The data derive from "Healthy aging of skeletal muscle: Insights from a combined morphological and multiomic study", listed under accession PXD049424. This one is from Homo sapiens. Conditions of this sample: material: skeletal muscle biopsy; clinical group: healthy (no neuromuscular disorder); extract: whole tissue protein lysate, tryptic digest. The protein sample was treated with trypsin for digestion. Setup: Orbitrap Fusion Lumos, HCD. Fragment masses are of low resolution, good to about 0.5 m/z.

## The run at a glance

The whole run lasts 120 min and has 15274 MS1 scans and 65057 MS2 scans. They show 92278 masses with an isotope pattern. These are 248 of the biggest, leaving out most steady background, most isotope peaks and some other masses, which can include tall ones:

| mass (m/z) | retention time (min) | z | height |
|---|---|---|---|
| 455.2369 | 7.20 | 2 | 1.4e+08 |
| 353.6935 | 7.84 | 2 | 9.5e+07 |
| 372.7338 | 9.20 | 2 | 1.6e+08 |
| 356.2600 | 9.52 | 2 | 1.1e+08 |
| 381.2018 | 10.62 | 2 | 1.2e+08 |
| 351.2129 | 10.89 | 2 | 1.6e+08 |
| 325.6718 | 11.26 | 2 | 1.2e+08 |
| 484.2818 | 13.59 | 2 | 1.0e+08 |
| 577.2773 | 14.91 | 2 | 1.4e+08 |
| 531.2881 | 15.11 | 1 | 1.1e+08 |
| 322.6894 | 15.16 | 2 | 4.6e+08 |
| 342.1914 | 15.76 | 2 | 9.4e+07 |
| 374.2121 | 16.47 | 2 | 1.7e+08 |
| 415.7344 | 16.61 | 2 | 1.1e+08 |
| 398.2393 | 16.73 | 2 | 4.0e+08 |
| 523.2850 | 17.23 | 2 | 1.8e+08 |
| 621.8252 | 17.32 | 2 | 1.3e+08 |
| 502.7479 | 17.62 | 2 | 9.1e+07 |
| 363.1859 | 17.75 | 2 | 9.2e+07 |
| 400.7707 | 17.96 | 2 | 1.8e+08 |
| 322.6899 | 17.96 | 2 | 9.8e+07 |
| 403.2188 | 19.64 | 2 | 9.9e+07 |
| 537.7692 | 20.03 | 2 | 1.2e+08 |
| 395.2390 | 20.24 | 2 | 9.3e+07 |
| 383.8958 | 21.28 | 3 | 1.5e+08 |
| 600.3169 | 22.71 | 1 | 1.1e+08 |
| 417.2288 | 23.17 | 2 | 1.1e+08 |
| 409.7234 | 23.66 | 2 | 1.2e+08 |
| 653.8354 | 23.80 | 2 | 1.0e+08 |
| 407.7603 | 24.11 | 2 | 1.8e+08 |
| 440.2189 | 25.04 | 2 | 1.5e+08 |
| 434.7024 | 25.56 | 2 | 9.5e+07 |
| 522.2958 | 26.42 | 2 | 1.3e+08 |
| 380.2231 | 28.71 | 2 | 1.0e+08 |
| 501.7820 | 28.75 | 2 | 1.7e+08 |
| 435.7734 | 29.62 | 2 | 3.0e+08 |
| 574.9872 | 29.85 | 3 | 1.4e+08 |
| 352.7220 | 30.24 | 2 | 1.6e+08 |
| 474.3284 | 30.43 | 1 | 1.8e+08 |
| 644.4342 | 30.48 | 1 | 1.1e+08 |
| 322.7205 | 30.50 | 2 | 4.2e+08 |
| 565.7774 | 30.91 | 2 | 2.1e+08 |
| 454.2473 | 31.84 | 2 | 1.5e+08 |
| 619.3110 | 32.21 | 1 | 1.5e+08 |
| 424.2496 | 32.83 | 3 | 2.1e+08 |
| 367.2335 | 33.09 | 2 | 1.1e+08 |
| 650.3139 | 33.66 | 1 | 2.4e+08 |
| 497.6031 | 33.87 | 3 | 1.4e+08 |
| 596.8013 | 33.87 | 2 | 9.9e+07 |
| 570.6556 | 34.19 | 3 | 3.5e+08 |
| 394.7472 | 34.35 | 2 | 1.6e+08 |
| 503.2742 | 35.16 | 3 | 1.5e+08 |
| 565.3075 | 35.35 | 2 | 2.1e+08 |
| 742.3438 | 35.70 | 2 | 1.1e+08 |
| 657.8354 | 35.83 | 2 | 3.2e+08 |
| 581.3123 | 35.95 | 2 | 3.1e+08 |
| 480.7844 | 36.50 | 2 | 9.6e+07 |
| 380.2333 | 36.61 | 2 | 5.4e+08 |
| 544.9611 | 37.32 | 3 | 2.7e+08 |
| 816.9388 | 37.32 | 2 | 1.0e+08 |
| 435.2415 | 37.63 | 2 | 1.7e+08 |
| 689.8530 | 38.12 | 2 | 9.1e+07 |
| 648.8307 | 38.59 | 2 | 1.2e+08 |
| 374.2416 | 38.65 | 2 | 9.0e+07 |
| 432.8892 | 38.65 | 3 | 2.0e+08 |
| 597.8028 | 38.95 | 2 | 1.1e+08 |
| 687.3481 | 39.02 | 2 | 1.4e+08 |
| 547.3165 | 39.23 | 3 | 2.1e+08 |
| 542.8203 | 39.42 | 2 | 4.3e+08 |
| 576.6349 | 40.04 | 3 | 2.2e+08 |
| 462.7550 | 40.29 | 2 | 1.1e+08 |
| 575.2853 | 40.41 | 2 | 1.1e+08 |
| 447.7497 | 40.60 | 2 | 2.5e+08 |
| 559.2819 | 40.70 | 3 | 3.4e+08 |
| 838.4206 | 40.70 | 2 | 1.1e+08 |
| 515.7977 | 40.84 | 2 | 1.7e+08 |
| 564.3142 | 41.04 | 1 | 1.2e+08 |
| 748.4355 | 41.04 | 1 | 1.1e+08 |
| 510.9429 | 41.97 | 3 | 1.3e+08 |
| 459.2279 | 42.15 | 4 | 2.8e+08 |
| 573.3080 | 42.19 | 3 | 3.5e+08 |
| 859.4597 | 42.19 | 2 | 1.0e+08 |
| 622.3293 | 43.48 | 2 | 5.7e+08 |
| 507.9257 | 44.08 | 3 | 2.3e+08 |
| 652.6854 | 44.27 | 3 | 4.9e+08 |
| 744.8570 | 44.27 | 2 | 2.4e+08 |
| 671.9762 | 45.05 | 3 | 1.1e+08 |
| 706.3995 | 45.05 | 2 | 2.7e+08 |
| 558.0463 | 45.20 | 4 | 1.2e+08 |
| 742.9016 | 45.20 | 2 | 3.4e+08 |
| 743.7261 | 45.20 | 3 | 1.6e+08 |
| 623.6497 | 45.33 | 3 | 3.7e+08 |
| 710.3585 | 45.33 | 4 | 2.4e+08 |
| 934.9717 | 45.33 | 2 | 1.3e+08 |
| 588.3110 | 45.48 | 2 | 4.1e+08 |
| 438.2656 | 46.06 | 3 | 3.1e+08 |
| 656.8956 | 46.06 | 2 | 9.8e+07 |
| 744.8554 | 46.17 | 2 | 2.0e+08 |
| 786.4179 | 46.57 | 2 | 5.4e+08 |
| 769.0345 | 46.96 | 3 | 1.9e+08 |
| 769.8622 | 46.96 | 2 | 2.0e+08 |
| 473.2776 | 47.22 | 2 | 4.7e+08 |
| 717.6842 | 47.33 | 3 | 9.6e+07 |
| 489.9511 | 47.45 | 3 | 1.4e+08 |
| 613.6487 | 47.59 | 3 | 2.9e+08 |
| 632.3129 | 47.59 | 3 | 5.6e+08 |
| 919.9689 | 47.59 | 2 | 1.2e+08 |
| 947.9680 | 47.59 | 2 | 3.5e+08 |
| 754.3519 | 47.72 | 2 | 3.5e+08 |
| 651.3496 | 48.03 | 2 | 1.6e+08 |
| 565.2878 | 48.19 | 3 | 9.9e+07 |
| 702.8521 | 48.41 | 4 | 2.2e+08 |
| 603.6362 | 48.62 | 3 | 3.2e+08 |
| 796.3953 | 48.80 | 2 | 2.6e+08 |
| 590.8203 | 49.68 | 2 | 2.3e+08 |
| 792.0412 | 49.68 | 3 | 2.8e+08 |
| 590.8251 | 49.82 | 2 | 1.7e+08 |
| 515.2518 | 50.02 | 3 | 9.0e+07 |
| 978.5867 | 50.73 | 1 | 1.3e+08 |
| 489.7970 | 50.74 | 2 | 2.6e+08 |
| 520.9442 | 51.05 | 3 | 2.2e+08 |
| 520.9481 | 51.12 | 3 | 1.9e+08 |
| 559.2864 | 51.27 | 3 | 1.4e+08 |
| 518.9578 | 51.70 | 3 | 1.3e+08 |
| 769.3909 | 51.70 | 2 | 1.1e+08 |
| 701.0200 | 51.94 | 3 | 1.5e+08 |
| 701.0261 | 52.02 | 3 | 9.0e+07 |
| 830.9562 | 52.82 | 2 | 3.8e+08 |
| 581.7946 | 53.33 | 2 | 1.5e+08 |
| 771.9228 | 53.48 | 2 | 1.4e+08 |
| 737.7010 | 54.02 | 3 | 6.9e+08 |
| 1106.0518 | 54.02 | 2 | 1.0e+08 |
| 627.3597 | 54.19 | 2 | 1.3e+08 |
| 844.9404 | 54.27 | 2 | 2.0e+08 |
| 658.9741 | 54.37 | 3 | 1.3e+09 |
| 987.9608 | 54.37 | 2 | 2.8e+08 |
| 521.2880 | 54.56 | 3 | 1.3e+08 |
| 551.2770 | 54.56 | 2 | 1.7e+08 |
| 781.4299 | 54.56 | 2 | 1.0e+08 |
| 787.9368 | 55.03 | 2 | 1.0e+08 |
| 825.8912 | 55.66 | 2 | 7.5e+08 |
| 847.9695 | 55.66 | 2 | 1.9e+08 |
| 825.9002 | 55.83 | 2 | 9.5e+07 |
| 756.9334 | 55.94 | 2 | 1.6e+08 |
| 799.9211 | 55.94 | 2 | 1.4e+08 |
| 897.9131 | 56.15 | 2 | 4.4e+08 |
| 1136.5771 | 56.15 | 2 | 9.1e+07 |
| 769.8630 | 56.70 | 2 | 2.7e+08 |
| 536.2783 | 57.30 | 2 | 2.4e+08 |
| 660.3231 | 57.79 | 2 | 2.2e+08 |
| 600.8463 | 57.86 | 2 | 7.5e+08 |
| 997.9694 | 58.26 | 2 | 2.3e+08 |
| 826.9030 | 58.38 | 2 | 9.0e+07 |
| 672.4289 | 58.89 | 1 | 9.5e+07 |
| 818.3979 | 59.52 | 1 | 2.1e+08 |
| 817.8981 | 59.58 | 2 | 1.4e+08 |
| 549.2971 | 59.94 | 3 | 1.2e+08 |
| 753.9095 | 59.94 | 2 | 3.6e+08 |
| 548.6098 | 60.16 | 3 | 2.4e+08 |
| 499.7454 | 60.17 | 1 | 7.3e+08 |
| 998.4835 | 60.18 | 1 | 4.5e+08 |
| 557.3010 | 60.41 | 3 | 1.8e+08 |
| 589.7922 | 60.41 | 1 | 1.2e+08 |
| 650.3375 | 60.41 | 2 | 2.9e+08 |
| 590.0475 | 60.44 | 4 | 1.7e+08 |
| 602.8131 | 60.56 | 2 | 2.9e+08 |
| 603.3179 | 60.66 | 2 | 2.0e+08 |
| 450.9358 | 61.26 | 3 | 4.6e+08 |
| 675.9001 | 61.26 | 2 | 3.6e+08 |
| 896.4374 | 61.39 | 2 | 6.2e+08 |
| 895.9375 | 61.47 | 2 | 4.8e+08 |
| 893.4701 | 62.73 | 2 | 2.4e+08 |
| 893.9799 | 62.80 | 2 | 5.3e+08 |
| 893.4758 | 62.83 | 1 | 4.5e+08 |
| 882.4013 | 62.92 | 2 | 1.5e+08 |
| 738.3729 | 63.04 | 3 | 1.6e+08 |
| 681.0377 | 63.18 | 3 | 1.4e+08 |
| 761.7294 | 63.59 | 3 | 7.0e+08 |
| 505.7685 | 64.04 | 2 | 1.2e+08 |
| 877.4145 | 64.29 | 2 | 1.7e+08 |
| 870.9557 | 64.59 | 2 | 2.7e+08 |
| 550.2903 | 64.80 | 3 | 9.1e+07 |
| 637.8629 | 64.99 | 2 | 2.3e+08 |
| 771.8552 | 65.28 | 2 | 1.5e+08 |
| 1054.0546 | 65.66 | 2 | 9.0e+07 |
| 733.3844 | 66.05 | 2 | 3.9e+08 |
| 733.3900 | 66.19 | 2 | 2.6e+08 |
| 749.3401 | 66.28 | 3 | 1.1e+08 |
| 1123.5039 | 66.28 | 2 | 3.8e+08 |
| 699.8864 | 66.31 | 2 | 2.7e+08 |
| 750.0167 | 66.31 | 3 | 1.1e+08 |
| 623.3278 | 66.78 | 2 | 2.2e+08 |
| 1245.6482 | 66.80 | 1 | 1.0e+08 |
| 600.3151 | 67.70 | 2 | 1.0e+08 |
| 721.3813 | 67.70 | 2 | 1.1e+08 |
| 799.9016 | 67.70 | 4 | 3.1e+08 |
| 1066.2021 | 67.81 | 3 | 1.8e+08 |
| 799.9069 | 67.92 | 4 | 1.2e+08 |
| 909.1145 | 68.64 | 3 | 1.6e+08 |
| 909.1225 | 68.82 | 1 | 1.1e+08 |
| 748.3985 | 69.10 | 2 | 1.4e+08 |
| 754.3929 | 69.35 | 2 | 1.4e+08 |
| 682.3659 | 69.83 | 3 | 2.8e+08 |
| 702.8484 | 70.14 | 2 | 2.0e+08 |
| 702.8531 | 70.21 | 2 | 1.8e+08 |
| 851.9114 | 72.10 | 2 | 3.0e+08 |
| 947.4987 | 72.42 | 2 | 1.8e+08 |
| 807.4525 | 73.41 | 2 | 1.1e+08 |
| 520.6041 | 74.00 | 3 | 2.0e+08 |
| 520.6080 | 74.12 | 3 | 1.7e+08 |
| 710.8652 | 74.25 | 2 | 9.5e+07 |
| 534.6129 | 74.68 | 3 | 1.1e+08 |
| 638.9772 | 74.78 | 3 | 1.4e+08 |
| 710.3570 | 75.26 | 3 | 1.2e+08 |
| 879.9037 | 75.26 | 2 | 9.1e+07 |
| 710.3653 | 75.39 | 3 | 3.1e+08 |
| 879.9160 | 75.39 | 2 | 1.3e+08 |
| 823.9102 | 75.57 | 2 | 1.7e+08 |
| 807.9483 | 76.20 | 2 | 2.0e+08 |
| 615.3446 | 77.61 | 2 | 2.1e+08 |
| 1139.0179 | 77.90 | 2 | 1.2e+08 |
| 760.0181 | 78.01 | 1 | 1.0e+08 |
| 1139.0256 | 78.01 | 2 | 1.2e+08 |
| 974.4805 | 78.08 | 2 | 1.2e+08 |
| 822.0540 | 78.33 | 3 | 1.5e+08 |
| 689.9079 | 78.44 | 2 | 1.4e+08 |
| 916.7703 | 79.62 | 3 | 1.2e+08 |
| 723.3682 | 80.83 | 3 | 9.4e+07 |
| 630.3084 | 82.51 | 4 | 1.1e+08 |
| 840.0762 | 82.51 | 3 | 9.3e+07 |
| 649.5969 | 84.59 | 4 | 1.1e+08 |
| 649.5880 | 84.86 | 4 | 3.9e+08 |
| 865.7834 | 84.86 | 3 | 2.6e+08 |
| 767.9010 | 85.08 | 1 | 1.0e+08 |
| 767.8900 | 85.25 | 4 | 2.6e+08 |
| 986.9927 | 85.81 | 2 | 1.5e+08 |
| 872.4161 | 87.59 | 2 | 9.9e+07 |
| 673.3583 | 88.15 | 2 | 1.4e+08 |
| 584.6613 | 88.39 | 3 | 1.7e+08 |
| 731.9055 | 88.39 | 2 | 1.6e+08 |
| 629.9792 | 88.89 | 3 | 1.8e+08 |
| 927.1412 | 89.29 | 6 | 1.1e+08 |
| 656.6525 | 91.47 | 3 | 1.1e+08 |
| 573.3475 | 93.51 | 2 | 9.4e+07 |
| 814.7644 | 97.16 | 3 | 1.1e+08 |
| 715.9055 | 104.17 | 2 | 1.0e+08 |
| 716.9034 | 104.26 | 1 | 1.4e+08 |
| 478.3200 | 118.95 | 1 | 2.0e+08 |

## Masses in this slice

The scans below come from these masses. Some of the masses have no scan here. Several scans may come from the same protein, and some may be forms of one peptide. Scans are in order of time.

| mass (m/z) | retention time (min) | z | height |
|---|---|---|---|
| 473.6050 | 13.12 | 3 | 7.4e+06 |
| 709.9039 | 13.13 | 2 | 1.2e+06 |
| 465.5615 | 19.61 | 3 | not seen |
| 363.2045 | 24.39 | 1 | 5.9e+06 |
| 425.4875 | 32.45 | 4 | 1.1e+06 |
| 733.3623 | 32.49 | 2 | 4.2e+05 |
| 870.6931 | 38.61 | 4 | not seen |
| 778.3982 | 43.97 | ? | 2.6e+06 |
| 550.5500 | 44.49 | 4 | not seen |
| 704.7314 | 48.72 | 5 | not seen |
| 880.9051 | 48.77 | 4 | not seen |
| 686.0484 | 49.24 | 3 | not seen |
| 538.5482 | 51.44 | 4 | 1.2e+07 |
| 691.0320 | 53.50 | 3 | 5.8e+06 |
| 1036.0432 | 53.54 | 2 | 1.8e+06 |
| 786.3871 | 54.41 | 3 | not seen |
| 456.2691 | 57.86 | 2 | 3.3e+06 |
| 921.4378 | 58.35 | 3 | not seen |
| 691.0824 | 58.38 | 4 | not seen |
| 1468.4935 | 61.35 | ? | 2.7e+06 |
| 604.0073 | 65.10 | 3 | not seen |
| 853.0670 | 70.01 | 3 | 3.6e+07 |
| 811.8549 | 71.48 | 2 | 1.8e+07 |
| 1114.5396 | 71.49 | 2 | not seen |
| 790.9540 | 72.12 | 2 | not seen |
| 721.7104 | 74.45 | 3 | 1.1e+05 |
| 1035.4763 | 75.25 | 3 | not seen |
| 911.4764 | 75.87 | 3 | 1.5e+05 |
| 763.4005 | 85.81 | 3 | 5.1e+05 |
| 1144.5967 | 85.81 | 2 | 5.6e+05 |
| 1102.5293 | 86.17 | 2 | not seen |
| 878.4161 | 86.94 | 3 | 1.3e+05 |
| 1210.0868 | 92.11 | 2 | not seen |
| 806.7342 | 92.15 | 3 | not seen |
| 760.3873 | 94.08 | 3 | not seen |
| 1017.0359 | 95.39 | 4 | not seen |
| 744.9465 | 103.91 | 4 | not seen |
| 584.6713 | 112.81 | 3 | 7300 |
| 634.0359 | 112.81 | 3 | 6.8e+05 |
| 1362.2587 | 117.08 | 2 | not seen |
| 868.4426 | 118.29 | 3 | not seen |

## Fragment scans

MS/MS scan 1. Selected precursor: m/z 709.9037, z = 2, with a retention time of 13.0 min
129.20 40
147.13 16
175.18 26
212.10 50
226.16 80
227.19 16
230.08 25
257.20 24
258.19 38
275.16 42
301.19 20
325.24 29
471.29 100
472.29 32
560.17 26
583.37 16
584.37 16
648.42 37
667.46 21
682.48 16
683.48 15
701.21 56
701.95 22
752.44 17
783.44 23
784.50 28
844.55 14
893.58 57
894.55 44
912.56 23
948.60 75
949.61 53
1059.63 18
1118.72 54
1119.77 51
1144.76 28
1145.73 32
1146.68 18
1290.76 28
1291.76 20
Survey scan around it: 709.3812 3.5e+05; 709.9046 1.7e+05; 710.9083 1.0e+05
Best hit: ASAAPKPEPVPVQK 99%
Source protein: PDZ and LIM domain protein 5 (PDLIM5, Q96HC4)
Assigned peaks: 147.13 (y1), 275.16 (y2), 471.29 (y4), 667.46 (y6), 893.58 (y8), 1118.72 (y10), 560.17 (y10^2), 230.08 (b3), 301.19 (b4), 752.44 (b8), 948.60 (b10), 1144.76 (b12), 129.20 (y1-H2O), 257.20 (y2-H2O), 212.10 (b3-H2O), 701.21 (prec-H2O^2), 472.29 (y4 iso1), 949.61 (b10 iso1)

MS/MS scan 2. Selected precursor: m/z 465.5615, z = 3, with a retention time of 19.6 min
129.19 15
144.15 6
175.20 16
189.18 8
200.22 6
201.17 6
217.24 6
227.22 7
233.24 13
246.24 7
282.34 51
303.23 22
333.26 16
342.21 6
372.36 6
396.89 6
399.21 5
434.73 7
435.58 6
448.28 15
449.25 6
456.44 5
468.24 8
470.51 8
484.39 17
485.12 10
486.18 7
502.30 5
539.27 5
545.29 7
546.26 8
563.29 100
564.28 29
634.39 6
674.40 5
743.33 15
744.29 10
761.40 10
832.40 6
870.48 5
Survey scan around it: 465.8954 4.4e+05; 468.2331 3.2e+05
Best hit: KFPEDGSAPYGAR 99%
Source protein: Fructose-1,6-bisphosphatase isozyme 2 (FBP2, O00757)
Assigned peaks: 175.20 (y1), 246.24 (y2), 303.23 (y3), 563.29 (y5), 282.34 (y5^2), 634.39 (y6), 502.30 (b4), 674.40 (b6), 761.40 (b7), 832.40 (b8), 448.28 (y4-H2O), 545.29 (y5-H2O), 484.39 (b4-H2O), 743.33 (b7-H2O), 372.36 (b7-H2O^2), 546.26 (y5-NH3 or b10^2), 564.28 (y5 iso1)

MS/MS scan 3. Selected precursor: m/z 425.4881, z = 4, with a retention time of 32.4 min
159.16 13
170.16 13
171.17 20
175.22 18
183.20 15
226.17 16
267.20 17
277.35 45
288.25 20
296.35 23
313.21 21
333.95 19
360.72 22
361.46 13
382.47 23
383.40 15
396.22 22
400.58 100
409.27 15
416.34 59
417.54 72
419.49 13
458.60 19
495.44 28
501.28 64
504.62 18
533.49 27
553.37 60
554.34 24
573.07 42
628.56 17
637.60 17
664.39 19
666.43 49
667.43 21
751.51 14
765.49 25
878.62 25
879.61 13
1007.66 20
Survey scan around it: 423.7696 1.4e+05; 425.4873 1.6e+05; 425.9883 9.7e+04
Best hit: TPGVMDAFLVLHQLR at M+2 99%
Source protein: Myosin-7B (MYH7B, A7E2Y1)
Assigned peaks: 175.22 (y1), 288.25 (y2), 416.34 (y3), 553.37 (y4), 277.35 (y4^2), 666.43 (y5), 333.95 (y5^2), 765.49 (y6), 878.62 (y7), 573.07 (b11^2), 171.17 (a2), 554.34 (y4 iso1), 667.43 (y5 iso1), 879.61 (y7 iso1)

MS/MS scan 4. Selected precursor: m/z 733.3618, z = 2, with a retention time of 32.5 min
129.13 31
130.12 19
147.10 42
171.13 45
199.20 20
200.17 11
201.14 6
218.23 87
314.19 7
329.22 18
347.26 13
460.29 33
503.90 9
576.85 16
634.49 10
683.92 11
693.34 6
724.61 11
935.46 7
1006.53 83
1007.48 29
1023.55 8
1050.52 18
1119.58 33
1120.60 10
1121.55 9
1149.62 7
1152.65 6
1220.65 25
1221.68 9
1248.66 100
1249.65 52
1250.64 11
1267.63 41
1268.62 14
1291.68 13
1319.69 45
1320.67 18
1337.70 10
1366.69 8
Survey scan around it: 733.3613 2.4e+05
Best hit: KTNDINC[Carbamidomethyl]C[Carbamidomethyl]LSIK 80%
Source protein: Protein mono-ADP-ribosyltransferase PARP8 (PARP8, Q8N3A8), if the peptide is right
Assigned peaks: 147.10 (y1), 347.26 (y3), 460.29 (y4), 1337.70 (y11), 1006.53 (b8), 503.90 (b8^2), 1119.58 (b9), 1319.69 (b11), 129.13 (y1-H2O), 329.22 (y3-H2O), 1291.68 (a11), 724.61 (prec-H2O^2), 1120.60 (b9 iso1), 1320.67 (b11 iso1)

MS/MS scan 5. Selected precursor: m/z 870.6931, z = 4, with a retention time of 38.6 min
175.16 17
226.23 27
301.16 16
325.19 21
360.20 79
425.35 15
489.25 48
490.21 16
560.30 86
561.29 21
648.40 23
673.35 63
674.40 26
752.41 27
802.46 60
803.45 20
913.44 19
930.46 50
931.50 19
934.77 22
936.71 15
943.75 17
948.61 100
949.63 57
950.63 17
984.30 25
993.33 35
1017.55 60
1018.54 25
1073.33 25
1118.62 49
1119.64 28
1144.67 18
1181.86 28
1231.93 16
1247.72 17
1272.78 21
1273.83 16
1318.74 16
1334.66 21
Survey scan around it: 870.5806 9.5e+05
Best hit: ASAAPKPEPVPVQKPTVTSVC[Carbamidomethyl]SETSQELAEGQR at M+1 85%
Source protein: a variant or close relative of PDZ and LIM domain protein 5 (PDLIM5, Q96HC4)
Assigned peaks: 175.16 (y1), 360.20 (y3), 489.25 (y4), 560.30 (y5), 673.35 (y6), 802.46 (y7), 930.46 (y8), 1017.55 (y9), 1118.62 (y10), 1247.72 (y11), 1334.66 (y12), 301.16 (b4), 752.41 (b8), 425.35 (b9^2), 948.61 (b10), 1144.67 (b12), 1272.78 (b13), 943.75 (b19^2), 993.33 (b20^2), 1073.33 (b21^2), 1231.93 (b24^2), 913.44 (y8-NH3), 934.77 (b19-H2O^2), 984.30 (b20-H2O^2), 490.21 (y4 iso1), 561.29 (y5 iso1), 674.40 (y6 iso1), 803.45 (y7 iso1), 949.63 (b10 iso1), 1018.54 (y9 iso1), 1119.64 (y10 iso1), 1273.83 (b13 iso1)

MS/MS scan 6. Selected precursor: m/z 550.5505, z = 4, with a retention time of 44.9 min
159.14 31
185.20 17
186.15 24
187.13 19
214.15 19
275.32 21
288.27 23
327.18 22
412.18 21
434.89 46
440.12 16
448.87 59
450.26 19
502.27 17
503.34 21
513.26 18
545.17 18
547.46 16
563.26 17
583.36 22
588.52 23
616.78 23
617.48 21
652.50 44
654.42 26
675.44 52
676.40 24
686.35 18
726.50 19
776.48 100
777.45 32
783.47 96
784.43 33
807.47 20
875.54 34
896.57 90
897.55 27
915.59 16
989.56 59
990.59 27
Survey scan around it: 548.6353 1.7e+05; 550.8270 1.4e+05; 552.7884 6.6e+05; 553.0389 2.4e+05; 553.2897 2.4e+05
Best hit: AGLAHLYGIAGSVNVTGDEVKK 99%
Source protein: Fructose-1,6-bisphosphatase isozyme 2 (FBP2, O00757)
Assigned peaks: 275.32 (y2), 503.34 (y4), 675.44 (y6), 776.48 (y7), 875.54 (y8), 989.56 (y9), 588.52 (y11^2), 616.78 (y12^2), 652.50 (y13^2), 450.26 (b5), 563.26 (b6), 726.50 (b7), 783.47 (b8), 896.57 (b9), 448.87 (b9^2), 513.26 (b11^2), 547.46 (b12-H2O^2), 214.15 (a3), 676.40 (y6 iso1), 777.45 (y7 iso1), 784.43 (b8 iso1), 897.55 (b9 iso1), 990.59 (y9 iso1)

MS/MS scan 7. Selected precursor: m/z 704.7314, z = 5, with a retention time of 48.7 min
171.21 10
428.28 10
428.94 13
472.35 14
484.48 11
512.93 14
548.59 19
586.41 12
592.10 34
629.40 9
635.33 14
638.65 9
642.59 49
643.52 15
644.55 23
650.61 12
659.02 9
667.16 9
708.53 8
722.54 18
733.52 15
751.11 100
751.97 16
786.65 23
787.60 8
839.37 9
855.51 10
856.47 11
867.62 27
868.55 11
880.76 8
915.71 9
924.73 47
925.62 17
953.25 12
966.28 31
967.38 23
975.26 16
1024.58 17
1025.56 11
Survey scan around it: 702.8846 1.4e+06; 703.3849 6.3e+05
Best hit: GLTEGLHGFHVHEFGDNTAGC[Carbamidomethyl]TSAGPHFNPLSR 99%
Source protein: Superoxide dismutase [Cu-Zn] (SOD1, P00441)
Assigned peaks: 472.35 (y4), 586.41 (y5), 733.52 (y6), 484.48 (y8^2), 1024.58 (y9), 512.93 (y9^2), 548.59 (y10^2), 592.10 (y11^2), 642.59 (y12^2), 722.54 (y13^2), 751.11 (y14^2), 786.65 (y15^2), 171.21 (b2), 867.62 (b16^2), 924.73 (b17^2), 975.26 (b18^2), 650.61 (b18^3), 915.71 (b17-H2O^2), 966.28 (b18-H2O^2), 1025.56 (y9 iso1)

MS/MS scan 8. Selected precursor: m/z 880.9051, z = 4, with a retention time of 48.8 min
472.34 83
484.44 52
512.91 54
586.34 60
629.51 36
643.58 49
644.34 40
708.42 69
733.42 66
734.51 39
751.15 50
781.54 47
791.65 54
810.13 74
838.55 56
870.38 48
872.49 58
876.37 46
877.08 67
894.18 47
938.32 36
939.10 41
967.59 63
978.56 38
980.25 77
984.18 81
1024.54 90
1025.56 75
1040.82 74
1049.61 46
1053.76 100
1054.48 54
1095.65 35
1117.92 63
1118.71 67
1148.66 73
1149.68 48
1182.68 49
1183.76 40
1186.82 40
Relative to scan 7, the neutral mass is about 0.97 Da heavier. Recurring here: that scan's y4, y5, y6 and y9.
Best hit: GLTEGLHGFHVHEFGDN[Deamidated]TAGC[Carbamidomethyl]TSAGPHFNPLSR 65%; else GLTEGLHGFHVHEFGDNTAGC[Carbamidomethyl]TSAGPHFNPLSR at M+1 10%
Source protein: Superoxide dismutase [Cu-Zn] (SOD1, P00441), if the peptide is right
Assigned peaks, assuming the first: 472.34 (y4), 586.34 (y5), 733.42 (y6), 967.59 (y8), 1024.54 (y9), 1095.65 (y10), 1182.68 (y11), 1118.71 (y21^2), 708.42 (b7), 1049.61 (b10), 1148.66 (b11), 643.58 (b12^2), 781.54 (b14^2), 810.13 (b15^2), 734.51 (y6 iso1), 1025.56 (y9 iso1), 1149.68 (b11 iso1), 1183.76 (y11 iso1)

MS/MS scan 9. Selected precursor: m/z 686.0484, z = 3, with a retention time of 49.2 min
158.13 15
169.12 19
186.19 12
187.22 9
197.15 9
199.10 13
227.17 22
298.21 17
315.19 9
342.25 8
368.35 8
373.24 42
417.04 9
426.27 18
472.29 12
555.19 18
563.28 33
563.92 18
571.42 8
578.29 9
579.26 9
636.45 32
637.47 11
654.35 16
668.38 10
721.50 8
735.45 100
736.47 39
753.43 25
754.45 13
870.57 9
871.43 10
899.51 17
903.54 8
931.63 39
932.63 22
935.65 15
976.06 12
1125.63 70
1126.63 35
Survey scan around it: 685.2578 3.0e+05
Best hit: KPEAPIVPVPEAQEVVPEK 99%
Source protein: Isoform 12 of Titin (TTN, Q8WZ42-12)
Assigned peaks: 373.24 (y3), 472.29 (y4), 571.42 (y5), 899.51 (y8), 1125.63 (y10), 563.28 (y10^2), 426.27 (b4), 636.45 (b6), 735.45 (b7), 368.35 (b7^2), 417.04 (b8^2), 931.63 (b9), 579.26 (b11^2), 637.47 (b6 iso1), 736.47 (b7 iso1), 932.63 (b9 iso1), 1126.63 (y10 iso1)

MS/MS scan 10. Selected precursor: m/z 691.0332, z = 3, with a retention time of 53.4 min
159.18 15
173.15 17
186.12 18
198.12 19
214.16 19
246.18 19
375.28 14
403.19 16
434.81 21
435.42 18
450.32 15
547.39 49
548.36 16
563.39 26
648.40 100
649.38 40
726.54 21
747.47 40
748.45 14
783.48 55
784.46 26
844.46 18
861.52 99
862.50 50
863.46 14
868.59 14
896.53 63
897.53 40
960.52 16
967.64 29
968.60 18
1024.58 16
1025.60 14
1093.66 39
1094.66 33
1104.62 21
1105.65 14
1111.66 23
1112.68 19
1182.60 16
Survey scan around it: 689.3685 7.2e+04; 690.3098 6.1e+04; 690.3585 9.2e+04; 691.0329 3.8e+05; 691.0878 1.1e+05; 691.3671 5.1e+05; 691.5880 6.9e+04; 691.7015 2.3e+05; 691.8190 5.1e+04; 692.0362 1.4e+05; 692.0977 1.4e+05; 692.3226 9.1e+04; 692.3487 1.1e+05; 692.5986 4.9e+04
Relative to scan 6, the neutral mass is about 128.10 Da lighter. Shared peaks include scan 6's b5, b6, b7, b8 and b9. Moved by the same mass: that scan's y4 to 375.28 (y3 here), y6 to 547.39 (y5 here), y7 to 648.40 (y6 here), y8 to 747.47 (y7 here), y9 to 861.52 (y8 here).
Best hit: AGLAHLYGIAGSVNVTGDEVK 99%
Source protein: Fructose-1,6-bisphosphatase isozyme 2 (FBP2, O00757)
Assigned peaks: 246.18 (y2), 375.28 (y3), 547.39 (y5), 648.40 (y6), 747.47 (y7), 861.52 (y8), 960.52 (y9), 1104.62 (y11), 450.32 (b5), 563.39 (b6), 726.54 (b7), 783.48 (b8), 896.53 (b9), 967.64 (b10), 1024.58 (b11), 1111.66 (b12), 844.46 (y8-NH3), 1093.66 (b12-H2O), 214.16 (a3), 868.59 (a9), 548.36 (y5 iso1), 649.38 (y6 iso1), 748.45 (y7 iso1), 784.46 (b8 iso1), 862.50 (y8 iso1), 897.53 (b9 iso1), 968.60 (b10 iso1), 1094.66 (b12-H2O iso1), 1105.65 (y11 iso1), 1112.68 (b12 iso1)

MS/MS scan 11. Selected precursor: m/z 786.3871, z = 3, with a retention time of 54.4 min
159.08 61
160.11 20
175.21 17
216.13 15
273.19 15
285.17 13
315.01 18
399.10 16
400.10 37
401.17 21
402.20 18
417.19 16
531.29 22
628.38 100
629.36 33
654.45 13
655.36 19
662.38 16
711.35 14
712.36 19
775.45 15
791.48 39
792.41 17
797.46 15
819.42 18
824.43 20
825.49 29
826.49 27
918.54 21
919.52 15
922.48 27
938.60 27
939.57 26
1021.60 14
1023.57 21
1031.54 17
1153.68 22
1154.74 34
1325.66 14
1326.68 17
Best hit: KDLYAN[Deamidated]NVLSGGTTMYPGIADR 15%; else KDLYANN[Deamidated]VLSGGTTMYPGIADR 10%; else KDLYANNVLSGGTTMYPGIADR at M+1 10%
Source protein: Actin, alpha cardiac muscle 1 (ACTC1, P68032) (or a close relative), if the peptide is right
Assigned peaks, assuming the first: 175.21 (y1), 531.29 (y5), 628.38 (y6), 315.01 (y6^2), 791.48 (y7), 922.48 (y8), 1023.57 (y9), 1325.66 (y13), 273.19 (y2-NH3), 654.45 (y13-H2O^2), 216.13 (a2), 711.35 (y14-NH3^2 or y14-H2O^2), 629.36 (y6 iso1), 792.41 (y7 iso1)

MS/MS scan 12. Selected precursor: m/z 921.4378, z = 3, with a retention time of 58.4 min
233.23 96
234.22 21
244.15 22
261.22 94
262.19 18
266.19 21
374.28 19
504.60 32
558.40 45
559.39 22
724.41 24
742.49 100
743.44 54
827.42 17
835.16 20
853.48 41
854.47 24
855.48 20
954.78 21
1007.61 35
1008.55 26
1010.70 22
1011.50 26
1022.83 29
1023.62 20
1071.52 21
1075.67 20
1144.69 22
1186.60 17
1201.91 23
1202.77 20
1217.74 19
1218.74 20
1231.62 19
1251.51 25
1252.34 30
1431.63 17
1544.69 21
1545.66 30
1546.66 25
Best hit: FIVDGWHEMDAENPLHQPSPSLN[Deamidated]K 65%; else FIVDGWHEMDAENPLHQ[Deamidated]PSPSLNK 5%; else FIVDGWHEMDAEN[Deamidated]PLHQPSPSLNK 5%
Same sequence; the site is what is uncertain.
Source protein: Hydroxyacyl-coenzyme A dehydrogenase, mitochondrial (HADH, Q16836), if the peptide is right
Assigned peaks, assuming the first: 1218.74 (y11), 954.78 (y17^2), 1022.83 (y18^2), 1144.69 (y20^2), 835.16 (y22^3), 261.22 (b2), 558.40 (b9^2), 1544.69 (b13), 1010.70 (b17^2), 244.15 (y2-H2O), 853.48 (y8-H2O), 233.23 (a2), 827.42 (a7), 1251.51 (b22^2 or y22^2), 854.47 (y8-H2O iso1)

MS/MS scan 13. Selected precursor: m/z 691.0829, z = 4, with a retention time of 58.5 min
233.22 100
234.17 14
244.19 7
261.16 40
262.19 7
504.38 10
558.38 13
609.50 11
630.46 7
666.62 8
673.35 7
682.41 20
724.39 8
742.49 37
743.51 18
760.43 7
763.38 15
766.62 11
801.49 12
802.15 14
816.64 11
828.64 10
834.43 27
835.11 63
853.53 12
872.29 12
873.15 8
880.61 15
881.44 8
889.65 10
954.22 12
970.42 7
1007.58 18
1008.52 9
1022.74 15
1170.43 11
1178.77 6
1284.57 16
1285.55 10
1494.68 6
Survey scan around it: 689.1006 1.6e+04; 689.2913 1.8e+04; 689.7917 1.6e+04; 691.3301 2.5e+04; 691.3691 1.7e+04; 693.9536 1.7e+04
Best hit: FIVDGWHEMDAENPLHQPSPSLNK 99%
Source protein: Hydroxyacyl-coenzyme A dehydrogenase, mitochondrial (HADH, Q16836)
Assigned peaks: 558.38 (y5), 742.49 (y7), 1007.58 (y9), 609.50 (y11^2), 666.62 (y12^2), 766.62 (y14^2), 889.65 (y16^2), 954.22 (y17^2), 1022.74 (y18^2), 682.41 (y18^3), 763.38 (y20^3), 801.49 (y21^3), 872.29 (y23^3), 724.39 (y7-H2O), 853.53 (y8-NH3), 880.61 (y16-H2O^2), 1284.57 (b11-NH3), 233.22 (a2), 261.16 (y2 or b2), 504.38 (y9^2 or a5), 834.43 (y22^3 or b22^3), 743.51 (y7 iso1), 1008.52 (y9 iso1), 1285.55 (b11-NH3 iso1)

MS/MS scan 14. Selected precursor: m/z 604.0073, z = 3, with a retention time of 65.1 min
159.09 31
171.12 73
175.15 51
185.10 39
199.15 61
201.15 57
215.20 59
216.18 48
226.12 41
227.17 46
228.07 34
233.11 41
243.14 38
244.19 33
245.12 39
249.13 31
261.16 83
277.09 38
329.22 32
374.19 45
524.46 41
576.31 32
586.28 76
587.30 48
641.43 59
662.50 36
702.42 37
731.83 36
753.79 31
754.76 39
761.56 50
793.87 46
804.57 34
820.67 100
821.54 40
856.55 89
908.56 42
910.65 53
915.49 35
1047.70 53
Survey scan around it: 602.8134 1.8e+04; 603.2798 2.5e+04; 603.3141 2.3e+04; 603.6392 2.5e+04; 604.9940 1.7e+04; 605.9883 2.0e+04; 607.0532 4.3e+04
Best hit: VAGMQYLHGVLGPIINK 99%
Source protein: Ras GTPase-activating protein 4 (RASA4, O43374) (or a close relative)
Assigned peaks: 261.16 (y2), 374.19 (y3), 641.43 (y6), 910.65 (y9), 1047.70 (y10), 524.46 (y10^2), 820.67 (y15^2), 171.12 (b2), 243.14 (y2-H2O), 662.50 (b13^2 or y12^2)

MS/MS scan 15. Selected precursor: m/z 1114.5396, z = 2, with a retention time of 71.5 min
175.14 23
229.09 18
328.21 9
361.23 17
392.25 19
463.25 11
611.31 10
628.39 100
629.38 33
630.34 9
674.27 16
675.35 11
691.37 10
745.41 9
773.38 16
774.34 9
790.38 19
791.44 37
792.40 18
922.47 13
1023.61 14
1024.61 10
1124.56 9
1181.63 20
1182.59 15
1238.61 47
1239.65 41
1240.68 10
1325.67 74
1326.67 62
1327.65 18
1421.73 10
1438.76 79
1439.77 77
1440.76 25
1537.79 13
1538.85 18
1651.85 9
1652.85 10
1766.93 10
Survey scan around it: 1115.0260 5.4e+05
Best hit: DLYANNVLSGGTTMYPGIADR 99%
Source protein: Actin, alpha cardiac muscle 1 (ACTC1, P68032) (or a close relative)
Assigned peaks: 175.14 (y1), 361.23 (y3), 628.39 (y6), 791.44 (y7), 922.47 (y8), 1023.61 (y9), 1124.56 (y10), 1181.63 (y11), 1238.61 (y12), 1325.67 (y13), 1438.76 (y14), 1537.79 (y15), 1651.85 (y16), 229.09 (b2), 392.25 (b3), 463.25 (b4), 691.37 (b6), 790.38 (b7), 611.31 (y6-NH3), 1421.73 (y14-NH3), 674.27 (b6-NH3), 773.38 (b7-NH3), 629.38 (y6 iso1), 774.34 (b7-NH3 iso1), 792.40 (y7 iso1), 1024.61 (y9 iso1), 1182.59 (y11 iso1), 1239.65 (y12 iso1), 1326.67 (y13 iso1), 1439.77 (y14 iso1), 1652.85 (y16 iso1)

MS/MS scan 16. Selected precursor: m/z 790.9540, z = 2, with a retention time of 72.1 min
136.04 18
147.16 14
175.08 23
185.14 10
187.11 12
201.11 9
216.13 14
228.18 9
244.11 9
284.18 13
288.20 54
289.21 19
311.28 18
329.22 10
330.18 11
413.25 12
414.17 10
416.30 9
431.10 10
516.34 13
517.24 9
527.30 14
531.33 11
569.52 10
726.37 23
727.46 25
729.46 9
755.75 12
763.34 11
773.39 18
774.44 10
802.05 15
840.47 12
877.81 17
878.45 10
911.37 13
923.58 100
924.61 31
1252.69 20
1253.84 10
Best hit: NTISEIPPGIGLLTR 99%
Source protein: Leucine-rich repeat-containing protein 39 (LRRC39, Q96DD0)
Assigned peaks: 175.08 (y1), 729.46 (y7), 923.58 (y9), 1252.69 (y12), 216.13 (b2), 329.22 (b3), 416.30 (b4), 311.28 (b3-H2O), 527.30 (b5-H2O), 924.61 (y9 iso1), 1253.84 (y12 iso1)

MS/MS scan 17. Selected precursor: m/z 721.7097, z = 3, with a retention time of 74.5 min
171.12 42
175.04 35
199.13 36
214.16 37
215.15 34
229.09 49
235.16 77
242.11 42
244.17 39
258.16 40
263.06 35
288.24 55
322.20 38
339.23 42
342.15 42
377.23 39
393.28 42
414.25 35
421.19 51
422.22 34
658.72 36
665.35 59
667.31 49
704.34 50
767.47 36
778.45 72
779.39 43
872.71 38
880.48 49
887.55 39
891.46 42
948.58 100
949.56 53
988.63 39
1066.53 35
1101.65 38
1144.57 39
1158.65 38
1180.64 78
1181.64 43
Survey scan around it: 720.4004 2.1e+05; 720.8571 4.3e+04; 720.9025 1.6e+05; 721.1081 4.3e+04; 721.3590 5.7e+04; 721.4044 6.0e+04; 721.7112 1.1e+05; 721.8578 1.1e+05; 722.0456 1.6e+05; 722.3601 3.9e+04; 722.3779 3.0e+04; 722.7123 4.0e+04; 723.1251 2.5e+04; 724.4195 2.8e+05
Best hit: AVC[Trioxidation]VLKGDGPVQGIINFEQK 40%
Source protein: Superoxide dismutase [Cu-Zn] (SOD1, P00441), if the peptide is right
Assigned peaks: 665.35 (y5), 778.45 (y6), 948.58 (y8), 171.12 (b2), 322.20 (b3), 421.19 (b4), 880.48 (b17^2), 891.46 (b9 or y7), 779.39 (y6 iso1), 949.56 (y8 iso1)

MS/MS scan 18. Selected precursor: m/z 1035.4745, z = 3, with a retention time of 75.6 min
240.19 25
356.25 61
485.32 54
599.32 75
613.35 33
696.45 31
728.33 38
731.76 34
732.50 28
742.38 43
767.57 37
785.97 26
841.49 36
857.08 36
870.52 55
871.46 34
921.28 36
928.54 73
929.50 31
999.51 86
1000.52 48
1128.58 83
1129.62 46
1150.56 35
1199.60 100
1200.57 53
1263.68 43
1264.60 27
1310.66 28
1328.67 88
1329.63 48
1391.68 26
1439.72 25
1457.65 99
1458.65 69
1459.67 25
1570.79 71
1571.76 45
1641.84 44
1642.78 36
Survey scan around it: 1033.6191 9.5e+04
Best hit: no confident match

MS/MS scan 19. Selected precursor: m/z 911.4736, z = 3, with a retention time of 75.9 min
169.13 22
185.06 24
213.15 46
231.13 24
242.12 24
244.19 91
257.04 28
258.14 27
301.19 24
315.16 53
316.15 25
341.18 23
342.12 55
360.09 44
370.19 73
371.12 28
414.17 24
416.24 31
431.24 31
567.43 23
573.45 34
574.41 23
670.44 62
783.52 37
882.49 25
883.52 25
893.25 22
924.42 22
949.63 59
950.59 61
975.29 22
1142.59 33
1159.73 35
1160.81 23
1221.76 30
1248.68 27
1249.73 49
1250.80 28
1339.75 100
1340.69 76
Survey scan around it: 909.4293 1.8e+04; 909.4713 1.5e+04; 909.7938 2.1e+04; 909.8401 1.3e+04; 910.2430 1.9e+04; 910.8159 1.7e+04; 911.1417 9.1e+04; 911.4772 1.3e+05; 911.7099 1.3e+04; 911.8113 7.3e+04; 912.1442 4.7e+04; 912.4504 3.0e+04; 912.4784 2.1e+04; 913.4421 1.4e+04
Best hit: ETFASTASQLHSNVVNYVQQIVAPK at M+1 55%; else ETFASTASQ[Deamidated]LHSNVVNYVQQIVAPK 15%; else ETFASTASQLHSN[Deamidated]VVNYVQQIVAPK 15%; else ETFASTASQLHSNVVN[Deamidated]YVQQIVAPK 5%
Source protein: Aminopeptidase B (RNPEP, Q9H4A4)
Assigned peaks, assuming the first: 244.19 (y2), 315.16 (y3), 414.17 (y4), 783.52 (y7), 882.49 (y8), 1142.59 (y21^2), 231.13 (b2), 975.29 (b18^2), 213.15 (b2-H2O), 360.09 (b3-H2O), 431.24 (b4-H2O), 1159.73 (y10 or b21^2)

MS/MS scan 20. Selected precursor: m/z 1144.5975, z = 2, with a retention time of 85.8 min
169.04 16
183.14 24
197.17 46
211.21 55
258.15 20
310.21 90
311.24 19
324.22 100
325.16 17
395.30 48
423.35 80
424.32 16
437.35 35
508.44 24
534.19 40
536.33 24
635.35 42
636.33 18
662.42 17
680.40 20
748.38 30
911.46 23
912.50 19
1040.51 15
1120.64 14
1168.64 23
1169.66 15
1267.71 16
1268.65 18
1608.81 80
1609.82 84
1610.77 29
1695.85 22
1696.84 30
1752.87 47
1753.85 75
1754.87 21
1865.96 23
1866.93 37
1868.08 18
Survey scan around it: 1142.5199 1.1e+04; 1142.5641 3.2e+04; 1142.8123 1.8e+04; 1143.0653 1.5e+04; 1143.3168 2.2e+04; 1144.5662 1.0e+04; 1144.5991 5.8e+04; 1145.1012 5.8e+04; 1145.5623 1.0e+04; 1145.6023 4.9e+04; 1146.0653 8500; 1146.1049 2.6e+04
Best hit: VPLILGSPEDVQEYLTC[Carbamidomethyl]VQK 99%
Source protein: Fructose-1,6-bisphosphatase isozyme 2 (FBP2, O00757)
Assigned peaks: 534.19 (y4), 635.35 (y5), 748.38 (y6), 911.46 (y7), 1040.51 (y8), 1168.64 (y9), 1267.71 (y10), 1608.81 (y13), 1695.85 (y14), 1752.87 (y15), 1865.96 (y16), 197.17 (b2), 310.21 (b3), 423.35 (b4), 536.33 (b5), 680.40 (b7), 1120.64 (b11), 258.15 (y2-NH3), 662.42 (b7-H2O), 169.04 (a2), 395.30 (a4), 508.44 (a5), 424.32 (b4 iso1), 636.33 (y5 iso1), 1169.66 (y9 iso1), 1609.82 (y13 iso1)

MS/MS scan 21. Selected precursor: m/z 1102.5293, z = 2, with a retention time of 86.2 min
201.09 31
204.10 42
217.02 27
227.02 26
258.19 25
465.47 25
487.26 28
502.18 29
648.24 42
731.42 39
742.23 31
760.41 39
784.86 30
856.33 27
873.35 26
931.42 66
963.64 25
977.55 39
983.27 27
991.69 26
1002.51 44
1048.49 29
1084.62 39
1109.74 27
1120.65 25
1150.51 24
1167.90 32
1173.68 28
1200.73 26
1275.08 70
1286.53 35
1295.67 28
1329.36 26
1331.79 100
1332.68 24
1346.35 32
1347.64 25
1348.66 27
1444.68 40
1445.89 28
Best hit: [Formyl]-WNTDNTLGTEITVEDQLAR 35%
Source protein: Non-selective voltage-gated ion channel VDAC1 (VDAC1, P21796), if the peptide is right
Assigned peaks: 487.26 (y4), 731.42 (y6), 931.42 (y8), 1173.68 (y10), 1331.79 (y12), 1444.68 (y13), 760.41 (b6), 873.35 (b7), 742.23 (b6-H2O), 856.33 (b7-NH3), 1332.68 (y12 iso1)

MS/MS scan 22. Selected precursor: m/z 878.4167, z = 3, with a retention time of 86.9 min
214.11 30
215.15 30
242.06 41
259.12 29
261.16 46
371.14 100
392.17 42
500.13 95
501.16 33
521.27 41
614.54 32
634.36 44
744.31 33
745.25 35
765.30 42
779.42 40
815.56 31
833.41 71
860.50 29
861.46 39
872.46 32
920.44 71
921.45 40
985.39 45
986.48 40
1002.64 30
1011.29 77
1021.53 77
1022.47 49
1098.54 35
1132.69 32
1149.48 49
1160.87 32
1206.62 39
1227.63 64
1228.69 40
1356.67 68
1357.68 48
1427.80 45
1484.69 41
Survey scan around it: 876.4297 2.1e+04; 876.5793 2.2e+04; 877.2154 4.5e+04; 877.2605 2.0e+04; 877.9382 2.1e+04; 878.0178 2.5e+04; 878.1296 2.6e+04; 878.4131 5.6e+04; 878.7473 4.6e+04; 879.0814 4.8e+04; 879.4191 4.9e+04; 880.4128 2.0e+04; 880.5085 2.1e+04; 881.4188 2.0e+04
Best hit: ELEELSERLEEAGGASAGQREGC[Carbamidomethyl]R 90%
Source protein: Myosin-7B (MYH7B, A7E2Y1)
Assigned peaks: 392.17 (y3), 521.27 (y4), 261.16 (y4^2), 872.46 (prec-H2O^3)

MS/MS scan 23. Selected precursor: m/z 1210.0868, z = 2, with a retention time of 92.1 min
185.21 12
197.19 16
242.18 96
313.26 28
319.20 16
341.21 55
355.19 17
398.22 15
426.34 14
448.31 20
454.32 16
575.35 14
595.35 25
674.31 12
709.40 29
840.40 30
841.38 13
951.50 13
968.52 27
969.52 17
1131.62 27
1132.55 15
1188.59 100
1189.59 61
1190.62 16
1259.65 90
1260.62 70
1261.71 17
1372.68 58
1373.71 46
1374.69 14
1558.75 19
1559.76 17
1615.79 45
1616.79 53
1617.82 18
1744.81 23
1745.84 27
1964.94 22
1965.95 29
Best hit: GALVLGYEGWLAGYQ[Deamidated]MNFETAK 45%; else GALVLGYEGWLAGYQMNFETAK at M+1 35%
Deamidation and a 13C precursor both add about 1 Da.
Source protein: Non-selective voltage-gated ion channel VDAC1 (VDAC1, P21796)
Assigned peaks, assuming the first: 319.20 (y3), 448.31 (y4), 595.35 (y5), 709.40 (y6), 840.40 (y7), 969.52 (y8), 1132.55 (y9), 1189.59 (y10), 1260.62 (y11), 1373.71 (y12), 1559.76 (y13), 1616.79 (y14), 1745.84 (y15), 1965.95 (y17), 242.18 (b3), 341.21 (b4), 454.32 (b5), 674.31 (b7), 951.50 (y8-H2O), 313.26 (a4), 426.34 (a5), 1131.62 (a11), 841.38 (y7 iso1), 1190.62 (y10 iso1), 1261.71 (y11 iso1), 1374.69 (y12 iso1), 1617.82 (y14 iso1)

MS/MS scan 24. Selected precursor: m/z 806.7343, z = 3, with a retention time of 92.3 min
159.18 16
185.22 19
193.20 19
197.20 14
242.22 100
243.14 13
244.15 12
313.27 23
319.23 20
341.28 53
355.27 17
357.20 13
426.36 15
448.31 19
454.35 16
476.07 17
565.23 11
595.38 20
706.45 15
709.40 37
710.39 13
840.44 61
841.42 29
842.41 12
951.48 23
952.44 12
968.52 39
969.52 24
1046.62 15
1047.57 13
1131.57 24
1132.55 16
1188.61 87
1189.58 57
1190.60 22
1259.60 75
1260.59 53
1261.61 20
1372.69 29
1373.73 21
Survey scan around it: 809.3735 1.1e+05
Best hit: GALVLGYEGWLAGYQMNFETAK 99%
Source protein: Non-selective voltage-gated ion channel VDAC1 (VDAC1, P21796)
Assigned peaks: 319.23 (y3), 448.31 (y4), 595.38 (y5), 709.40 (y6), 355.27 (y6^2), 840.44 (y7), 968.52 (y8), 1131.57 (y9), 1188.61 (y10), 1259.60 (y11), 1372.69 (y12), 242.22 (b3), 341.28 (b4), 454.35 (b5), 1046.62 (b10), 951.48 (y8-NH3), 313.27 (a4), 426.36 (a5), 159.18 (W immonium), 710.39 (y6 iso1), 841.42 (y7 iso1), 952.44 (y8-NH3 iso1), 969.52 (y8 iso1), 1047.57 (b10 iso1), 1132.55 (y9 iso1), 1189.58 (y10 iso1), 1260.59 (y11 iso1), 1373.73 (y12 iso1)

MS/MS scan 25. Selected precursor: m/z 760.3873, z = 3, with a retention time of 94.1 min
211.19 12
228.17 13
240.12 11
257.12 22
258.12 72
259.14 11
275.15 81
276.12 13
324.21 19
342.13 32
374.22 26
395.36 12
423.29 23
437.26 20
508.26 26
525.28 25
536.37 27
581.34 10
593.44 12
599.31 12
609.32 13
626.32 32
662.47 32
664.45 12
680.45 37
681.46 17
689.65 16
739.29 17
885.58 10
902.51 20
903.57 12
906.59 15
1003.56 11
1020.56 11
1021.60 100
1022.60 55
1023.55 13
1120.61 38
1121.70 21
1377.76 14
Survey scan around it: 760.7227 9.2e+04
Compared with scan 20, the neutral mass is about 9.04 Da lighter. Shared peaks include scan 20's b4, b5, b7 and b11. Shifted by that mass: that scan's y4 to 525.28, y5 to 626.32, y6 to 739.29, y7 to 902.51.
Best hit: VPLILGSPEDVQEYLTC[Trioxidation]VQK 90%
Source protein: Fructose-1,6-bisphosphatase isozyme 2 (FBP2, O00757)
Assigned peaks: 275.15 (y2), 374.22 (y3), 525.28 (y4), 626.32 (y5), 739.29 (y6), 902.51 (y7), 423.29 (b4), 536.37 (b5), 593.44 (b6), 680.45 (b7), 906.59 (b9), 1021.60 (b10), 1120.61 (b11), 1377.76 (b13), 689.65 (b13^2), 257.12 (y2-H2O), 258.12 (y2-NH3), 508.26 (y4-NH3), 609.32 (y5-NH3), 662.47 (b7-H2O), 395.36 (a4), 681.46 (b7 iso1), 903.57 (y7 iso1), 1022.60 (b10 iso1), 1121.70 (b11 iso1)

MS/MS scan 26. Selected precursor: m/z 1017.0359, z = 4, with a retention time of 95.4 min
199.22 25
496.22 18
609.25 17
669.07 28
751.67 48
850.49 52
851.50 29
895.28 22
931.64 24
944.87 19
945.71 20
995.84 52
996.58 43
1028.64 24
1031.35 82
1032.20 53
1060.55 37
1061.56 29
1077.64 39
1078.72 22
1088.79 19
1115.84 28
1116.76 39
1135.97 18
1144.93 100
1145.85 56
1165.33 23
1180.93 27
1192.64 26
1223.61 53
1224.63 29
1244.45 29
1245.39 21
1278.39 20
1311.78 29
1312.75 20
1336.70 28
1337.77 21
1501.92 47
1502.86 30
Best hit: LLYEC[Carbamidomethyl]NPVAYIIEQAGGLATTGTQPVLDVKPEAIHQR 90%
Source protein: Fructose-1,6-bisphosphatase isozyme 2 (FBP2, O00757)
Assigned peaks: 850.49 (y7), 1077.64 (y9), 1192.64 (y10), 1501.92 (y13), 751.67 (y13^2), 995.84 (y18^2), 1031.35 (y19^2), 1144.93 (y22^2), 1244.45 (y24^2), 1060.55 (b9), 1223.61 (b10), 1336.70 (b11), 669.07 (b11^2), 199.22 (a2), 851.50 (y7 iso1), 1061.56 (b9 iso1), 1078.72 (y9 iso1), 1224.63 (b10 iso1), 1337.77 (b11 iso1), 1502.86 (y13 iso1)

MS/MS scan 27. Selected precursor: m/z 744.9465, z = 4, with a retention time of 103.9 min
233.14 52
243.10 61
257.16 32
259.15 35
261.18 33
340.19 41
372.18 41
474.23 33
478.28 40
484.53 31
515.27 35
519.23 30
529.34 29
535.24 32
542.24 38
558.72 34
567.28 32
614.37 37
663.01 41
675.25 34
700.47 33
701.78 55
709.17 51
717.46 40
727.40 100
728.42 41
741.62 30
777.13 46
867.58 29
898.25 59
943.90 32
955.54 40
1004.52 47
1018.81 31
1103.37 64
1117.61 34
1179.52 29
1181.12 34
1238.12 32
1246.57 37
Best hit: IFQNNGVALLLQLLDTKKPELVLAAVR 90%
Source protein: Protein unc-45 homolog B (UNC45B, Q8IWX7)
Assigned peaks: 529.34 (y5), 741.62 (y7), 484.53 (y9^2), 777.13 (y14^2), 1181.12 (y22^2), 1238.12 (y23^2), 955.54 (y26^3), 261.18 (b2), 233.14 (a2)

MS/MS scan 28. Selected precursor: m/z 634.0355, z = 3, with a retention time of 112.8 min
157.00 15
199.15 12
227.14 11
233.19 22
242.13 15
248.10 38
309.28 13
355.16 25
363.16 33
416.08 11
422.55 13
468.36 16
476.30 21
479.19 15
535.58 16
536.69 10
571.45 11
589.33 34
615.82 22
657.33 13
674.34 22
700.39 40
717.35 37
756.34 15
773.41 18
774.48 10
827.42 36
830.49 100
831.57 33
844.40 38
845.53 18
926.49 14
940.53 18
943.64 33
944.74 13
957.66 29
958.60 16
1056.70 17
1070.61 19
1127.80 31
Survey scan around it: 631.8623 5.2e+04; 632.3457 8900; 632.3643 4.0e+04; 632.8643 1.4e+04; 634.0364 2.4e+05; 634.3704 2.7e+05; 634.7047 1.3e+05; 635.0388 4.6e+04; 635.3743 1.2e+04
Best hit: IFQNNGVALLLQLLDTK 99%
Source protein: Protein unc-45 homolog B (UNC45B, Q8IWX7)
Assigned peaks: 248.10 (y2), 363.16 (y3), 476.30 (y4), 589.33 (y5), 717.35 (y6), 830.49 (y7), 943.64 (y8), 1056.70 (y9), 1127.80 (y10), 309.28 (b5^2), 674.34 (b6), 773.41 (b7), 844.40 (b8), 957.66 (b9), 479.19 (b9^2), 1070.61 (b10), 827.42 (b15^2), 571.45 (y5-H2O), 700.39 (y6-NH3), 657.33 (b6-NH3), 940.53 (b9-NH3), 233.19 (a2), 756.34 (b7-NH3 or y14^2), 774.48 (b7 iso1), 831.57 (y7 iso1), 845.53 (b8 iso1), 944.74 (y8 iso1), 958.60 (b9 iso1)

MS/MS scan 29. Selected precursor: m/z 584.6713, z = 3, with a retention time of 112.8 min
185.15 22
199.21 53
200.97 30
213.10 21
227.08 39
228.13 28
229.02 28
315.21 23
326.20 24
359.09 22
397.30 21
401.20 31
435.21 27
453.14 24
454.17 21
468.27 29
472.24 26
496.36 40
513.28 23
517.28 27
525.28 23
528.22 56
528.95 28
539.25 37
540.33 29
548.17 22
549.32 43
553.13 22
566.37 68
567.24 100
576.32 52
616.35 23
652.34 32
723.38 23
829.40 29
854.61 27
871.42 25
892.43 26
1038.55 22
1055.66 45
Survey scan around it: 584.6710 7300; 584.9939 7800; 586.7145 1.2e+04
Best hit: no peptide assigned

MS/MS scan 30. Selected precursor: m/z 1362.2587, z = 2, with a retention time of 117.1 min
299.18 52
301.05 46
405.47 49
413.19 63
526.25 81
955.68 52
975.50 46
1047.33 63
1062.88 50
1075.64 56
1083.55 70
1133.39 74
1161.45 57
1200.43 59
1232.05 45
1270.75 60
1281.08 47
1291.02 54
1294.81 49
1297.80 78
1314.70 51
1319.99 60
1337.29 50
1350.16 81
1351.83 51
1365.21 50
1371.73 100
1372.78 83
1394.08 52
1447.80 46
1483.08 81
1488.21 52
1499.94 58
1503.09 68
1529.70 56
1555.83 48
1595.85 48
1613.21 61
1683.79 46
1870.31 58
Best hit: NLNAIQTVSGILQGPFDLGNQLLGLK 90%
Source protein: Protein unc-45 homolog B (UNC45B, Q8IWX7)
Assigned peaks: 955.68 (y9), 1314.70 (y12), 1371.73 (y13), 1499.94 (y14), 1613.21 (y15), 1870.31 (y18), 413.19 (b4), 526.25 (b5), 299.18 (y3-H2O), 1372.78 (y13 iso1)

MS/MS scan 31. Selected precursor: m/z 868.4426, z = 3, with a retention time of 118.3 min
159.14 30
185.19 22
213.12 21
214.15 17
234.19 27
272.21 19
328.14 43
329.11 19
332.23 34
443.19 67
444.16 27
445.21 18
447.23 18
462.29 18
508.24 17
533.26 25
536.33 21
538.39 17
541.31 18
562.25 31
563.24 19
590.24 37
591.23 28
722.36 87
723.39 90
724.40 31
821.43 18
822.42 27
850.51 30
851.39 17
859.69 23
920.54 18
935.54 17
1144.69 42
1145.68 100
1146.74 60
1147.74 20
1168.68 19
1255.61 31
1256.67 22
Best hit: YSVWIGGSILASLSTFQQMWISK at M+1 45%
Source protein: Actin, alpha cardiac muscle 1 (ACTC1, P68032) (or a close relative), if the peptide is right
Assigned peaks: 234.19 (y2), 533.26 (y4), 920.54 (y7), 1168.68 (y9), 1255.61 (y10), 536.33 (b4), 850.51 (b8), 332.23 (b3-H2O), 508.24 (a4), 822.42 (a8), 935.54 (a9), 159.14 (W immonium), 851.39 (b8 iso1), 1256.67 (y10 iso1)

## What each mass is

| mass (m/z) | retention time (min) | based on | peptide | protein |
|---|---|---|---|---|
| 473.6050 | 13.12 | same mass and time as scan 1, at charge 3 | ASAAPKPEPVPVQK | PDLIM5 |
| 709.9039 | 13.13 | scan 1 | ASAAPKPEPVPVQK | PDLIM5 |
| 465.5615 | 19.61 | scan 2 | KFPEDGSAPYGAR | FBP2 |
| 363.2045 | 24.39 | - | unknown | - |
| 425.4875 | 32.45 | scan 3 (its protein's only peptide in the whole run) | TPGVMDAFLVLHQLR at M+2 | MYH7B (rests on one peptide) |
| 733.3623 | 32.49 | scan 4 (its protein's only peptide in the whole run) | KTNDINC[Carbamidomethyl]C[Carbamidomethyl]LSIK (uncertain) | PARP8, if the peptide is right (rests on one peptide) |
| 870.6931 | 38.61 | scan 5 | ASAAPKPEPVPVQKPTVTSVC[Carbamidomethyl]SETSQELAEGQR at M+1 | a variant or close relative of PDLIM5 |
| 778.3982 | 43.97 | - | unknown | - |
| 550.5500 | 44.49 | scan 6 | AGLAHLYGIAGSVNVTGDEVKK | FBP2 |
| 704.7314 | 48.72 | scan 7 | GLTEGLHGFHVHEFGDNTAGC[Carbamidomethyl]TSAGPHFNPLSR | SOD1 |
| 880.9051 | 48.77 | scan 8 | GLTEGLHGFHVHEFGDN[Deamidated]TAGC[Carbamidomethyl]TSAGPHFNPLSR (uncertain) | SOD1, if the peptide is right |
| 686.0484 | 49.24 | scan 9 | KPEAPIVPVPEAQEVVPEK | TTN |
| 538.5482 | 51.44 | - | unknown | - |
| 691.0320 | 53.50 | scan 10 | AGLAHLYGIAGSVNVTGDEVK | FBP2 |
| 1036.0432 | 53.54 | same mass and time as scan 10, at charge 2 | AGLAHLYGIAGSVNVTGDEVK | FBP2 |
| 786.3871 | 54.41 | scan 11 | KDLYAN[Deamidated]NVLSGGTTMYPGIADR (only a guess) | ACTC1 (or a close relative), if the peptide is right |
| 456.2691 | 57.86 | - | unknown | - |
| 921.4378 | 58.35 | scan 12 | FIVDGWHEMDAENPLHQPSPSLN[Deamidated]K (uncertain) | HADH, if the peptide is right |
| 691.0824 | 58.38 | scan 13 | FIVDGWHEMDAENPLHQPSPSLNK | HADH |
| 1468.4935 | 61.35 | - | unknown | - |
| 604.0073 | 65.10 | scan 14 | VAGMQYLHGVLGPIINK | RASA4 (or a close relative) |
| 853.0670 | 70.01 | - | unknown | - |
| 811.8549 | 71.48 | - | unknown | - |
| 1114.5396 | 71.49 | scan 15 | DLYANNVLSGGTTMYPGIADR | ACTC1 (or a close relative) |
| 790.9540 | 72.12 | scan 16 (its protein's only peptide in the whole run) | NTISEIPPGIGLLTR | LRRC39 (rests on one peptide) |
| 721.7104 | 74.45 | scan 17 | AVC[Trioxidation]VLKGDGPVQGIINFEQK (only a guess) | SOD1, if the peptide is right |
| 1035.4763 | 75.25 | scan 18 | unknown | - |
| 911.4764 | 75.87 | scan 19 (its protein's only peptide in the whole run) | ETFASTASQLHSNVVNYVQQIVAPK at M+1 (modification uncertain) | RNPEP (rests on one peptide) |
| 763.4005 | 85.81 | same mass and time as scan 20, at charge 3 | VPLILGSPEDVQEYLTC[Carbamidomethyl]VQK | FBP2 |
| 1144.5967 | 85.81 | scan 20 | VPLILGSPEDVQEYLTC[Carbamidomethyl]VQK | FBP2 |
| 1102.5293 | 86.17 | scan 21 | [Formyl]-WNTDNTLGTEITVEDQLAR (only a guess) | VDAC1, if the peptide is right |
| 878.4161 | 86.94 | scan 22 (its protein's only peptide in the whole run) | ELEELSERLEEAGGASAGQREGC[Carbamidomethyl]R | MYH7B (rests on one peptide) |
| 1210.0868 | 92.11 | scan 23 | GALVLGYEGWLAGYQ[Deamidated]MNFETAK (uncertain) | VDAC1 |
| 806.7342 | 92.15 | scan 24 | GALVLGYEGWLAGYQMNFETAK | VDAC1 |
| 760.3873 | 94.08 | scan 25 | VPLILGSPEDVQEYLTC[Trioxidation]VQK | FBP2 |
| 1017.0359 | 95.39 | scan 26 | LLYEC[Carbamidomethyl]NPVAYIIEQAGGLATTGTQPVLDVKPEAIHQR | FBP2 |
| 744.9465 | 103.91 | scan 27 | IFQNNGVALLLQLLDTKKPELVLAAVR | UNC45B |
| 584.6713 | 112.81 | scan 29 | unknown | - |
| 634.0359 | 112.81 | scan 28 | IFQNNGVALLLQLLDTK | UNC45B |
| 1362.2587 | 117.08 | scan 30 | NLNAIQTVSGILQGPFDLGNQLLGLK | UNC45B |
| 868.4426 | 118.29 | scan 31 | YSVWIGGSILASLSTFQQMWISK at M+1 (only a guess) | ACTC1 (or a close relative), if the peptide is right |

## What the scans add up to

- Scans 1 and 5: 2 peptides of PDZ and LIM domain protein 5 (PDLIM5, Q96HC4) or of its close relatives.
- Scans 2, 6, 10, 20, 25 and 26: 5 peptides of Fructose-1,6-bisphosphatase isozyme 2 (FBP2, O00757). These scans cover residues 52-73, 232-244 and 278-334 of its 339 residues.
- Scans 3 and 22: 2 peptides of Myosin-7B (MYH7B, A7E2Y1). These scans cover residues 729-743 and 1191-1214 of its 1983 residues.
- Scans 27, 28 and 30: 3 peptides of Protein unc-45 homolog B (UNC45B, Q8IWX7). These scans cover residues 175-201 and 395-420 of its 931 residues.